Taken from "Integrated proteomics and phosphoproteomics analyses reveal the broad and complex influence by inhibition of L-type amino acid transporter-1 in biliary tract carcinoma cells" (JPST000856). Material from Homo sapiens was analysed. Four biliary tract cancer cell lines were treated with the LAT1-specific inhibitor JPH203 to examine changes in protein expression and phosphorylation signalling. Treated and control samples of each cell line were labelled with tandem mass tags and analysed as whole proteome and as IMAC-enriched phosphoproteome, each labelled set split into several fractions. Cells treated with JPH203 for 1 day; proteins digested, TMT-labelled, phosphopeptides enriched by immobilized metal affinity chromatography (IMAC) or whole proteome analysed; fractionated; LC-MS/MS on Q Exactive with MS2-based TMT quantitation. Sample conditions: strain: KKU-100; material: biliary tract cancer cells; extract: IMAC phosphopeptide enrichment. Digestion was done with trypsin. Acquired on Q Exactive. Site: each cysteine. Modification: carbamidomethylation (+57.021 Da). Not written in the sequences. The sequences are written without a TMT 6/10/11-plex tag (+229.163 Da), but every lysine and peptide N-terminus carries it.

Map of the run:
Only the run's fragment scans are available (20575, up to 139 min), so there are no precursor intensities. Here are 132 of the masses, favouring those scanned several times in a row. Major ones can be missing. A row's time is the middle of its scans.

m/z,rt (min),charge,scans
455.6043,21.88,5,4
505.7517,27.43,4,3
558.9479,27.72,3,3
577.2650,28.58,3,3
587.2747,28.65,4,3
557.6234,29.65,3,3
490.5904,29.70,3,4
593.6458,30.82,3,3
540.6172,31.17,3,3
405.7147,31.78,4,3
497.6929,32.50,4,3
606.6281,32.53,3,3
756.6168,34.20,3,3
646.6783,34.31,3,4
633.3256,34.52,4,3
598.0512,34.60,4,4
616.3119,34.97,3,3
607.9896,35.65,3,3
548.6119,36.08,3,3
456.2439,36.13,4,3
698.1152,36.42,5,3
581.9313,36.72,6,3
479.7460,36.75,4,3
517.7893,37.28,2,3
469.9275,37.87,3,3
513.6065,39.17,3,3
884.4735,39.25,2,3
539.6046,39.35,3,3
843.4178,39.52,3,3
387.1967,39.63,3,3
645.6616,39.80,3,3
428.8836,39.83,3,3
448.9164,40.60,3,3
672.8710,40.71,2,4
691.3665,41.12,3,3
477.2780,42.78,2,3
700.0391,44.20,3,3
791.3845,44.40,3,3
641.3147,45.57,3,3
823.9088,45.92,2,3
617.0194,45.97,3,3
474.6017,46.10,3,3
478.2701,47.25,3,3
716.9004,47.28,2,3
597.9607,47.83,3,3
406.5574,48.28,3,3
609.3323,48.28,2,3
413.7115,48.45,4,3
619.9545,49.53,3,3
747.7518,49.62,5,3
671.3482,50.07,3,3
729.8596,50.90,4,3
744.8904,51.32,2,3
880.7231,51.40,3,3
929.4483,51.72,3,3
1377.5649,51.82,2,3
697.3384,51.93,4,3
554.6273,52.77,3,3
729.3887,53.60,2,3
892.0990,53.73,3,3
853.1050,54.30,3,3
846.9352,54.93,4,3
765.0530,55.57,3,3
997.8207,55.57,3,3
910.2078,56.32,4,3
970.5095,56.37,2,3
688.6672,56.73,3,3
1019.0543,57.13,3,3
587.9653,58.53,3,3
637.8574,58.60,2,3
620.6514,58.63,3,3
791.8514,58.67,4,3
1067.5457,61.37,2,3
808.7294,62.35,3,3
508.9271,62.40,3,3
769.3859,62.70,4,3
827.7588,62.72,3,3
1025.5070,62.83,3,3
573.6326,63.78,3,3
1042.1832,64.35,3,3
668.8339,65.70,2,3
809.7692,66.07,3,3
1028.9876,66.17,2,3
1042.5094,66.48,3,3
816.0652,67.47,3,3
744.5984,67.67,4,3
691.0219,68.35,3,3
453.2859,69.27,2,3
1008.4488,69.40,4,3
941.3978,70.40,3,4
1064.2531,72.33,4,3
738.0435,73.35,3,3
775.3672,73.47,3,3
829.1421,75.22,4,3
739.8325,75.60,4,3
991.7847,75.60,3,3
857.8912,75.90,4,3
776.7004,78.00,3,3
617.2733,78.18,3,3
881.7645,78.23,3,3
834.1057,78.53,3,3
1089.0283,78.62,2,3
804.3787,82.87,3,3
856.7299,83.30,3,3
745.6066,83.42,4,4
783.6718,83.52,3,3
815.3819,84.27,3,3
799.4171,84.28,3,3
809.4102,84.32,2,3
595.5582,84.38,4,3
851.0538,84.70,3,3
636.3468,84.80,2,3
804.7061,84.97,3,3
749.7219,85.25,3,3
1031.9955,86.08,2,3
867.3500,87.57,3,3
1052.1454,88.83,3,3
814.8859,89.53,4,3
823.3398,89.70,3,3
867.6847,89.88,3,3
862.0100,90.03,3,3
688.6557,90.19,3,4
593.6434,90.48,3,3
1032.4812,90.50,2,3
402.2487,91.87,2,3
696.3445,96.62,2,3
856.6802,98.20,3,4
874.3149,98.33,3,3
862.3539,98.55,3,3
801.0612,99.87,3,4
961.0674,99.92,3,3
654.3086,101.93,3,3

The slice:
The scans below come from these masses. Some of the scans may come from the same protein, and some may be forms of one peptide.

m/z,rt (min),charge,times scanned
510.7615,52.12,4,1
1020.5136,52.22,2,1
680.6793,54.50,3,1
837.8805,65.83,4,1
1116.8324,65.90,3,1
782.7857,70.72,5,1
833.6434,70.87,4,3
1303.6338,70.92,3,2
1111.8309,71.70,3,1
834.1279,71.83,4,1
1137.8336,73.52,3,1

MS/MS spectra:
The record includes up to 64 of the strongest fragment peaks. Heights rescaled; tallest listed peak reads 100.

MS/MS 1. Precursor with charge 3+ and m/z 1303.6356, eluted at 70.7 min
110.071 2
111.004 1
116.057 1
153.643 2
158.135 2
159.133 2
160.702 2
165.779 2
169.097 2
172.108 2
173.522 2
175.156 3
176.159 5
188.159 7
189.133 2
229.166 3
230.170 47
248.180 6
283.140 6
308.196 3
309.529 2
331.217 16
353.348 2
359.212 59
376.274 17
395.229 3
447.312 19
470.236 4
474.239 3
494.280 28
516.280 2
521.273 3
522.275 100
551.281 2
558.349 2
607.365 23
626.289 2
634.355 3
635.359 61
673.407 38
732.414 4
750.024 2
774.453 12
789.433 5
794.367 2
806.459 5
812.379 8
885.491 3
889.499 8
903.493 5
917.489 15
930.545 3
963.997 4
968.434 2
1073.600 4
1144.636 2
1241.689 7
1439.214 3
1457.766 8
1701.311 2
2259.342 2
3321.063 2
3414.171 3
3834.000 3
Explained peaks: 376.274 y1 | 447.312 y2 | 673.407 y4 | 774.453 y5 | 903.493 y6 | 1073.600 y8 | 1144.636 y9 | 1241.689 y10 | 1457.766 y12 | 963.997 y16++ | 359.212 b1 | 522.275 b2 | 635.359 b3 | 732.414 b4 | 789.433 b5 | 917.489 b6 | 558.349 y3-H2O | 885.491 y6-H2O | 331.217 a1 | 494.280 a2 | 607.365 a3 | 889.499 a6 | 169.097 internal-PA | 283.140 internal-PGQ | 308.196 internal-PPL | 470.236 internal-PTRN(deam) | 230.170 cleaved tag
Candidate peptides:
1) EYIPGQPPLS(ph)QSSDSSPTRN(deam)SEPAGLETPEAK, probability 0.60
2) EYIPGQPPLSQSSDSS(ph)PTRNSEPAGLETPEAK selected as M+1, probability 0.05
3) EYIPGQPPLS(ph)QSSDSSPTRNSEPAGLETPEAK selected as M+1, probability 0.05
Source protein: Bifunctional glutamate/proline--tRNA ligase (EPRS1, P07814), if the peptide is right

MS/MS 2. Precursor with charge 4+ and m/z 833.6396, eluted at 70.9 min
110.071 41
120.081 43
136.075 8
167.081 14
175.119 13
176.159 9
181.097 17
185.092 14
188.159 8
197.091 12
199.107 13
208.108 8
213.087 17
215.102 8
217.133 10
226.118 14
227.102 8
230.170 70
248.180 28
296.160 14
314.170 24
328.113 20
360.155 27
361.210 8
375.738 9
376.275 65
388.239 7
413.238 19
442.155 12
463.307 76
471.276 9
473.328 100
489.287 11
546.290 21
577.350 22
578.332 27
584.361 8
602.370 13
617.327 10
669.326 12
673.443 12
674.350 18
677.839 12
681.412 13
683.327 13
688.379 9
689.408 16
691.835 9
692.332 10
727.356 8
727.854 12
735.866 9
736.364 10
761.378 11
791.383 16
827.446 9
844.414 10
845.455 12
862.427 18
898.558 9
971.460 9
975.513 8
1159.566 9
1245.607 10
Explained peaks: 376.275 y1 | 463.307 y2 | 577.350 y3 | 361.210 b1 | 546.290 b3 | 617.327 b4 | 674.350 b5 | 761.378 b6 | 862.427 b7 | 975.513 b8 | 688.379 y4-NH3 | 844.414 b7-H2O | 1159.566 b10-NH3 | 1245.607 b11-H3PO4 | 691.835 b12-H3PO4++ | 727.356 b13-H3PO4++ | 791.383 b14-H3PO4++ | 328.113 internal-PDD | 360.155 internal-PFD | 442.155 internal-PDDN | 110.071 imm H | 120.081 imm F | 230.170 cleaved tag | 692.332 b12-H3PO4++ isotope | 727.854 b13-H3PO4++ isotope
Candidate peptides:
1) MGQAGSTISNS(ph)HAQPFDFPDDNQNSK, probability 0.55
2) MGQAGSTIS(ph)NSHAQPFDFPDDNQNSK, probability 0.35
These differ only in where the modification sits.
Source protein: Gap junction alpha-1 protein (GJA1, P17302)

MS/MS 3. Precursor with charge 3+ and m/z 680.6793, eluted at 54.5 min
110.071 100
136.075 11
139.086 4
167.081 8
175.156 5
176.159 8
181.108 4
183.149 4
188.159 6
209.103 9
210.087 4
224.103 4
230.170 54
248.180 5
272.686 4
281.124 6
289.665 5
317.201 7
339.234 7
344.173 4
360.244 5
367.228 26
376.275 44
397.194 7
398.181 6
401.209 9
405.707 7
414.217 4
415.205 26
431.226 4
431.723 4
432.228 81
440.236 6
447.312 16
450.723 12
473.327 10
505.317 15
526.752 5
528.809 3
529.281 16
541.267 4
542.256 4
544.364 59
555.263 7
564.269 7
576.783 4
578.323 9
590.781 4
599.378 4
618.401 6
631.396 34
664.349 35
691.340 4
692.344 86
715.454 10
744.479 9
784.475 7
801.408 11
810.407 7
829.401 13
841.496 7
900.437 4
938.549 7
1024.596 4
Explained peaks: 376.275 y1 | 447.312 y2 | 544.364 y3 | 272.686 y3++ | 631.396 y4 | 744.479 y5 | 317.201 b1 | 432.228 b2 | 529.281 b3 | 692.344 b4 | 829.401 b5 | 415.205 b5++ | 900.437 b6 | 450.723 b6++ | 414.217 b2-H2O | 564.269 b9-H3PO4++ | 664.349 a4 | 801.408 a5 | 181.108 internal-HA-CO | 209.103 internal-HA | 398.181 internal-PYH | 110.071 imm H | 136.075 imm Y | 230.170 cleaved tag
Candidate peptides:
1) SDPYHAT(ph)SGALSPAK, probability 0.60
2) SDPYHATS(ph)GALSPAK, probability 0.35
These differ only in where the modification sits.
Source protein: Gap junction alpha-1 protein (GJA1, P17302)

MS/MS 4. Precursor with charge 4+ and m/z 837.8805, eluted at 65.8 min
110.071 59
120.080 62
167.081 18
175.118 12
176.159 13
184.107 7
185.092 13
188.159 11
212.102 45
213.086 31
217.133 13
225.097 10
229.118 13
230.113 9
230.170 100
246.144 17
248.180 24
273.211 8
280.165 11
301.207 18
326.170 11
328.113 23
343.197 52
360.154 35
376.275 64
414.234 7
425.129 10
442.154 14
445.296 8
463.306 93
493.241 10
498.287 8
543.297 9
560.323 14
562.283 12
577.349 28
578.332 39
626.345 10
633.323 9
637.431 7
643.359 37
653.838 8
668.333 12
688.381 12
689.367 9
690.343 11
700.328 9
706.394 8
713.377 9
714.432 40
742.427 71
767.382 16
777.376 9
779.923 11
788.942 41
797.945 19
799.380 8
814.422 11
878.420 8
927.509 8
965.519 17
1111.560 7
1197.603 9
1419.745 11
Explained peaks: 376.275 y1 | 463.306 y2 | 577.349 y3 | 562.283 b3 | 633.323 b4 | 690.343 b5 | 777.376 b6 | 878.420 b7 | 445.296 y2-H2O | 560.323 y3-NH3 | 688.381 y4-NH3 | 498.287 b3-CH4SO | 626.345 b5-CH4SO | 713.377 b6-CH4SO | 814.422 b7-CH4SO | 927.509 b8-CH4SO | 799.380 b14-H3PO4++ | 328.113 internal-PDD | 360.154 internal-PFD | 442.154 internal-PDDN | 110.071 imm H | 120.080 imm F | 230.170 cleaved tag
Candidate peptides:
1) M(ox)GQAGSTIS(ph)NSHAQPFDFPDDNQNSK selected as M+1, probability 0.40
2) M(ox)GQAGSTISNS(ph)HAQPFDFPDDNQNSK selected as M+1, probability 0.30
3) M(ox)GQAGST(ph)ISNSHAQPFDFPDDNQNSK selected as M+1, probability 0.10
These differ only in where the modification sits.
Source protein: Gap junction alpha-1 protein (GJA1, P17302), if the peptide is right

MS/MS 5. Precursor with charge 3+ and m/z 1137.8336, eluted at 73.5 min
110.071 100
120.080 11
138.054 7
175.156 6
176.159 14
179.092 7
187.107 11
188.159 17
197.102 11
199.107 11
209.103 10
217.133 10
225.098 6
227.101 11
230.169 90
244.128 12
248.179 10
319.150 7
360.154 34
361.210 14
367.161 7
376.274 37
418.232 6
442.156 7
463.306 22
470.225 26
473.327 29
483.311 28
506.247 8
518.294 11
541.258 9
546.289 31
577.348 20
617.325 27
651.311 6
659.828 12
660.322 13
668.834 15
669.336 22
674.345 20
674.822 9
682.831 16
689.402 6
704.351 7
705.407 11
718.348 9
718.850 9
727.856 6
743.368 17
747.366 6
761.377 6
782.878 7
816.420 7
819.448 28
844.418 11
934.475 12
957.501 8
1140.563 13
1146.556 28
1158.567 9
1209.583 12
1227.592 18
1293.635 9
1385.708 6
Explained peaks: 376.274 y1 | 463.306 y2 | 577.348 y3 | 705.407 y4 | 819.448 y5 | 934.475 y6 | 1146.556 y8 | 361.210 b1 | 418.232 b2 | 546.289 b3 | 617.325 b4 | 674.345 b5 | 761.377 b6 | 743.368 b6-H2O | 844.418 b7-H3PO4 | 957.501 b8-H3PO4 | 1158.567 b10-H3PO4 | 518.294 a3 | 209.103 internal-HA | 360.154 internal-PFD | 442.156 internal-PDDN | 110.071 imm H | 120.080 imm F | 230.169 cleaved tag
Candidate peptides:
1) MGQAGST(ph)ISNS(ph)HAQPFDFPDDNQNSK, probability 0.55
2) MGQAGSTIS(ph)NS(ph)HAQPFDFPDDNQNSK, probability 0.25
3) MGQAGST(ph)IS(ph)NSHAQPFDFPDDNQNSK, probability 0.15
4) MGQAGS(ph)TISNS(ph)HAQPFDFPDDNQNSK, probability 0.05
These differ only in where the modification sits.
Source protein: Gap junction alpha-1 protein (GJA1, P17302)

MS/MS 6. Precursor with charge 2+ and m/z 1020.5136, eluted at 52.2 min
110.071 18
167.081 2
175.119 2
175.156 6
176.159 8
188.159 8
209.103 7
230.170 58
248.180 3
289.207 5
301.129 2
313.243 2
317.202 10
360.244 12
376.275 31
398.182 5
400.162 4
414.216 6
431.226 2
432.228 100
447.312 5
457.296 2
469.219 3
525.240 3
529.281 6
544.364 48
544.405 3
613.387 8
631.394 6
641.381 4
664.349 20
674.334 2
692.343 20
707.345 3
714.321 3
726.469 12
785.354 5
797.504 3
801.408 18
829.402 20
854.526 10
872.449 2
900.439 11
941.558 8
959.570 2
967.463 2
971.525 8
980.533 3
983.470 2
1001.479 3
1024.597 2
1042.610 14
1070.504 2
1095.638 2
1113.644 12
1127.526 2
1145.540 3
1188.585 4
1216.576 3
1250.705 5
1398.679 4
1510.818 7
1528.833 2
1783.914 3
Explained peaks: 376.275 y1 | 447.312 y2 | 544.364 y3 | 317.202 b1 | 432.228 b2 | 529.281 b3 | 692.343 b4 | 829.402 b5 | 900.439 b6 | 1001.479 b7 | 1145.540 b9 | 1216.576 b10 | 613.387 y4-H3PO4 | 726.469 y5-H3PO4 | 797.504 y6-H3PO4 | 854.526 y7-H3PO4 | 941.558 y8-H3PO4 | 1042.610 y9-H3PO4 | 1113.644 y10-H3PO4 | 1250.705 y11-H3PO4 | 1510.818 y13-H3PO4 | 414.216 b2-H2O | 674.334 b4-H2O | 983.470 b7-H2O | 1070.504 b8-H2O | 1127.526 b9-H2O | 1398.679 b12-H3PO4 | 289.207 a1 | 664.349 a4 | 801.408 a5 | 872.449 a6 | 1188.585 a10 | 971.525 parent-H3PO4++ | 209.103 internal-HA | 301.129 internal-YH | 398.182 internal-PYH | 469.219 internal-PYHA | 110.071 imm H | 230.170 cleaved tag
Candidate peptides:
1) SDPYHATSGALS(ph)PAK, probability 0.99
Source protein: Gap junction alpha-1 protein (GJA1, P17302)

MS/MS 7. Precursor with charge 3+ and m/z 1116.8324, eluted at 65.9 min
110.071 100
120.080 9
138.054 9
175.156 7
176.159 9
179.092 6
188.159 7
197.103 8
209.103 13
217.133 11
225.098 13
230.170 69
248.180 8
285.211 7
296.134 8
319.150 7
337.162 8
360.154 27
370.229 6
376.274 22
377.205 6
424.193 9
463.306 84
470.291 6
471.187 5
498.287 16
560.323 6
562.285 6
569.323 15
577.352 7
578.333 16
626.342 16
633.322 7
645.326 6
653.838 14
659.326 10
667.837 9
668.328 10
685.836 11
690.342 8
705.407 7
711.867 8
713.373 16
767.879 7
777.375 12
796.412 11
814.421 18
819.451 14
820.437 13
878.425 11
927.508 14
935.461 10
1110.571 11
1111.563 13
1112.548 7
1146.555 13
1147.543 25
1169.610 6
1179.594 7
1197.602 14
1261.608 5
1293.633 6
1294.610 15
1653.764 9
Explained peaks: 376.274 y1 | 463.306 y2 | 577.352 y3 | 705.407 y4 | 820.437 y5 | 935.461 y6 | 1147.543 y8 | 1294.610 y9 | 1653.764 y12 | 377.205 b1 | 562.285 b3 | 633.322 b4 | 690.342 b5 | 777.375 b6 | 878.425 b7 | 560.323 y3-NH3 | 370.229 b2-CH4SO | 498.287 b3-CH4SO | 569.323 b4-CH4SO | 626.342 b5-CH4SO | 713.373 b6-CH4SO | 814.421 b7-CH4SO | 927.508 b8-CH4SO | 1261.608 b11-H3PO4 | 197.103 internal-SH-CO | 209.103 internal-HA | 225.098 internal-SH | 296.134 internal-SHA | 337.162 internal-HAQ | 360.154 internal-PFD | 424.193 internal-SHAQ | 110.071 imm H | 120.080 imm F | 230.170 cleaved tag
Candidate peptides:
1) M(ox)GQAGSTIS(ph)NSHAQPFDFPDDN(deam)QNSK, probability 0.55
2) M(ox)GQAGSTIS(ph)NSHAQPFDFPDDNQN(deam)SK, probability 0.35
Source protein: Gap junction alpha-1 protein (GJA1, P17302)

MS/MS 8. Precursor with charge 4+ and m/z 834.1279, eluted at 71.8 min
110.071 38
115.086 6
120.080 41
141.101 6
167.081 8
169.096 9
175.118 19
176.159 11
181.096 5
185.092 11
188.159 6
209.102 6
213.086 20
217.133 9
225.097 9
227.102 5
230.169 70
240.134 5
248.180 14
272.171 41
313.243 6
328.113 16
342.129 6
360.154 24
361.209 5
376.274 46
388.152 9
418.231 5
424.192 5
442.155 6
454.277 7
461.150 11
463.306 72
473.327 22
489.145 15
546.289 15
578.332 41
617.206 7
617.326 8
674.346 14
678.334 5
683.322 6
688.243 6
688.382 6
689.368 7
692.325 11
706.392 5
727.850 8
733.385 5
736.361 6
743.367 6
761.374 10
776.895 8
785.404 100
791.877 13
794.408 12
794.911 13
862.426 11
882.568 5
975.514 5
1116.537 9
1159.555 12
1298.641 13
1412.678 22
Explained peaks: 376.274 y1 | 463.306 y2 | 361.209 b1 | 418.231 b2 | 546.289 b3 | 617.326 b4 | 674.346 b5 | 761.374 b6 | 862.426 b7 | 975.514 b8 | 688.382 y4-NH3 | 743.367 b6-H2O | 1159.555 b10-NH3 | 733.385 a6 | 328.113 internal-PDD | 360.154 internal-PFD | 442.155 internal-PDDN | 110.071 imm H | 120.080 imm F | 230.169 cleaved tag
Candidate peptides:
1) MGQAGSTISNS(ph)HAQPFDFPDDNQNSK selected as M+2, probability 0.50
2) MGQAGSTIS(ph)NSHAQPFDFPDDNQNSK selected as M+2, probability 0.30
These differ only in where the modification sits.
Source protein: Gap junction alpha-1 protein (GJA1, P17302), if the peptide is right

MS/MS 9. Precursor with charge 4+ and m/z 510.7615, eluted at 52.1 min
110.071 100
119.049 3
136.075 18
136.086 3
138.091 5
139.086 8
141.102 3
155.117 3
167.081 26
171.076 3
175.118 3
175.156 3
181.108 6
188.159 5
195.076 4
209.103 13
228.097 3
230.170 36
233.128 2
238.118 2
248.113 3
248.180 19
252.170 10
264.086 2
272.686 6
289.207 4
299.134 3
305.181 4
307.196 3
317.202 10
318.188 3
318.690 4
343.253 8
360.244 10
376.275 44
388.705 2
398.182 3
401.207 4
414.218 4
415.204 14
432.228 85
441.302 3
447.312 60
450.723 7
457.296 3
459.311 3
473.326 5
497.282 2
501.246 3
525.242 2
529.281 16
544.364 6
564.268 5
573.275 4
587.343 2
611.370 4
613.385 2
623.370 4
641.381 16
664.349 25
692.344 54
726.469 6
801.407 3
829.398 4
Same neutral mass as scan 6, at another charge and at about the same time. The peaks in common include that scan's b1, b2, b3, b4, b5, y1, y2 and y3.
Explained peaks: 376.275 y1 | 447.312 y2 | 544.364 y3 | 272.686 y3++ | 317.202 b1 | 432.228 b2 | 529.281 b3 | 692.344 b4 | 829.398 b5 | 415.204 b5++ | 450.723 b6++ | 501.246 b7++ | 573.275 b9++ | 613.385 y4-H3PO4 | 307.196 y4-H3PO4++ | 726.469 y5-H3PO4 | 414.218 b2-H2O | 564.268 b9-H2O++ | 289.207 a1 | 664.349 a4 | 801.407 a5 | 181.108 internal-HA-CO | 209.103 internal-HA | 398.182 internal-PYH | 110.071 imm H | 136.075 imm Y | 230.170 cleaved tag
Candidate peptides:
1) SDPYHATSGALS(ph)PAK, probability 0.98
Source protein: Gap junction alpha-1 protein (GJA1, P17302)

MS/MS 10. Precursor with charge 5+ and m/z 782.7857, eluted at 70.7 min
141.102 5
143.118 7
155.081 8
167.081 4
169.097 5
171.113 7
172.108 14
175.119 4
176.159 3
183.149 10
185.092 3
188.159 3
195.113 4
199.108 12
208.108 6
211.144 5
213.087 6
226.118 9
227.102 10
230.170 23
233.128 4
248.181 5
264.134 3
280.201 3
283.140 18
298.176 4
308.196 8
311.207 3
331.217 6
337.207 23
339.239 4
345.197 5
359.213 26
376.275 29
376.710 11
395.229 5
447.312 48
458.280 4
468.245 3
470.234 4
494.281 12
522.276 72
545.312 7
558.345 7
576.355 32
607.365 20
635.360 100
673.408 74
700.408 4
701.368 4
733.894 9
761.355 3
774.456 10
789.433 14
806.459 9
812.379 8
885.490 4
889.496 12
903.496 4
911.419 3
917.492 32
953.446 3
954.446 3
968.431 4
Explained peaks: 376.275 y1 | 447.312 y2 | 576.355 y3 | 673.408 y4 | 337.207 y4++ | 774.456 y5 | 903.496 y6 | 359.213 b1 | 522.276 b2 | 635.360 b3 | 789.433 b5 | 917.492 b6 | 558.345 y3-H2O | 885.490 y6-H2O | 331.217 a1 | 494.281 a2 | 607.365 a3 | 889.496 a6 | 141.102 internal-PA-CO | 143.118 internal-GL-CO | 155.081 internal-PG | 169.097 internal-PA | 171.113 internal-GL | 183.149 internal-IP-CO | 195.113 internal-PP | 199.108 internal-PT | 211.144 internal-IP | 226.118 internal-QP | 227.102 internal-EP | 283.140 internal-PGQ | 298.176 internal-PLS | 308.196 internal-PPL | 395.229 internal-PPLS | 468.245 internal-PAGLE | 230.170 cleaved tag
Candidate peptides:
1) EYIPGQPPLSQSSDSS(ph)PTRNSEPAGLETPEAK selected as M+2, probability 0.30
2) EYIPGQPPLSQSSDSSPTRNS(ph)EPAGLETPEAK selected as M+2, probability 0.10
3) EYIPGQPPLS(ph)QSSDSSPTRNSEPAGLETPEAK selected as M+2, probability 0.10
4) EYIPGQPPLSQSSDS(ph)SPTRNSEPAGLETPEAK selected as M+2, probability 0.10
These differ only in where the modification sits.
Source protein: Bifunctional glutamate/proline--tRNA ligase (EPRS1, P07814), if the peptide is right

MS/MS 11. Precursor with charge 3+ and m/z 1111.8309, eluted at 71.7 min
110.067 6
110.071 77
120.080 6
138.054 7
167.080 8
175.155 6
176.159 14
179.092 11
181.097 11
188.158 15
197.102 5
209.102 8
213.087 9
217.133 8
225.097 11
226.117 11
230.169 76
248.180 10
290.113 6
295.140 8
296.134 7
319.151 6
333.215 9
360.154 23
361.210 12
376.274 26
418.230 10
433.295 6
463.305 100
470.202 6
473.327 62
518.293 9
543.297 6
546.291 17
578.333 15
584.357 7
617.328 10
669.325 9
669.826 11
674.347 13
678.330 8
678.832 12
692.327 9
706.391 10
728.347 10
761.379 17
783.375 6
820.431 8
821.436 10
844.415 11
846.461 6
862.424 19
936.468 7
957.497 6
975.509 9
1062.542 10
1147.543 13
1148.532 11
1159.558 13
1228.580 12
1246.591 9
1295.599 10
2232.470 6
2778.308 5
Explained peaks: 376.274 y1 | 361.210 b1 | 418.230 b2 | 546.291 b3 | 617.328 b4 | 674.347 b5 | 761.379 b6 | 862.424 b7 | 975.509 b8 | 1062.542 b9 | 844.415 b7-H2O | 957.497 b8-H2O | 1159.558 b10-H2O | 1246.591 b11-H2O | 692.327 b12-H2O++ | 333.215 a1 | 518.293 a3 | 296.134 internal-SHA | 360.154 internal-PFD | 110.071 imm H | 120.080 imm F | 230.169 cleaved tag
Candidate peptides:
1) MGQAGSTISN(deam)SHAQPFDFPDDNQNS(ph)K selected as M+1, probability 0.60
2) MGQAGSTISNS(ph)HAQPFDFPDDNQNSK selected as M+2, probability 0.10
3) MGQAGSTISNSHAQPFDFPDDNQNS(ph)K selected as M+2, probability 0.05
4) MGQAGSTISNSHAQPFDFPDDN(deam)QNS(ph)K selected as M+1, probability 0.05
Source protein: Gap junction alpha-1 protein (GJA1, P17302), if the peptide is right

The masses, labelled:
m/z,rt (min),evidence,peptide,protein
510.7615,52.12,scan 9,SDPYHATSGALS(ph)PAK,GJA1
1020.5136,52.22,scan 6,SDPYHATSGALS(ph)PAK,GJA1
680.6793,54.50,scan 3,SDPYHAT(ph)SGALSPAK (site uncertain),GJA1
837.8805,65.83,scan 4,M(ox)GQAGSTIS(ph)NSHAQPFDFPDDNQNSK selected as M+1 (only a guess),"GJA1, if the peptide is right"
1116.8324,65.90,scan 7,M(ox)GQAGSTIS(ph)NSHAQPFDFPDDN(deam)QNSK (uncertain),GJA1
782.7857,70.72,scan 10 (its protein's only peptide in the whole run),EYIPGQPPLSQSSDSS(ph)PTRNSEPAGLETPEAK selected as M+2 (only a guess),"EPRS1, if the peptide is right (rests on one peptide)"
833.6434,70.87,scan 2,MGQAGSTISNS(ph)HAQPFDFPDDNQNSK (site uncertain),GJA1
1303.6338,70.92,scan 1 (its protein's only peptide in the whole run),EYIPGQPPLS(ph)QSSDSSPTRN(deam)SEPAGLETPEAK (uncertain),"EPRS1, if the peptide is right (rests on one peptide)"
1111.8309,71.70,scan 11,MGQAGSTISN(deam)SHAQPFDFPDDNQNS(ph)K selected as M+1 (uncertain),"GJA1, if the peptide is right"
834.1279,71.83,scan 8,MGQAGSTISNS(ph)HAQPFDFPDDNQNSK selected as M+2 (only a guess),"GJA1, if the peptide is right"
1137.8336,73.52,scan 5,MGQAGST(ph)ISNS(ph)HAQPFDFPDDNQNSK (site uncertain),GJA1

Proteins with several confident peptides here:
- Scans 2, 3, 5, 6, 7 and 9: 2 peptides of Gap junction alpha-1 protein (GJA1, P17302). These scans cover residues 244-258 and 320-345 of its 382 residues. Scans 4, 8 and 11 may belong here too.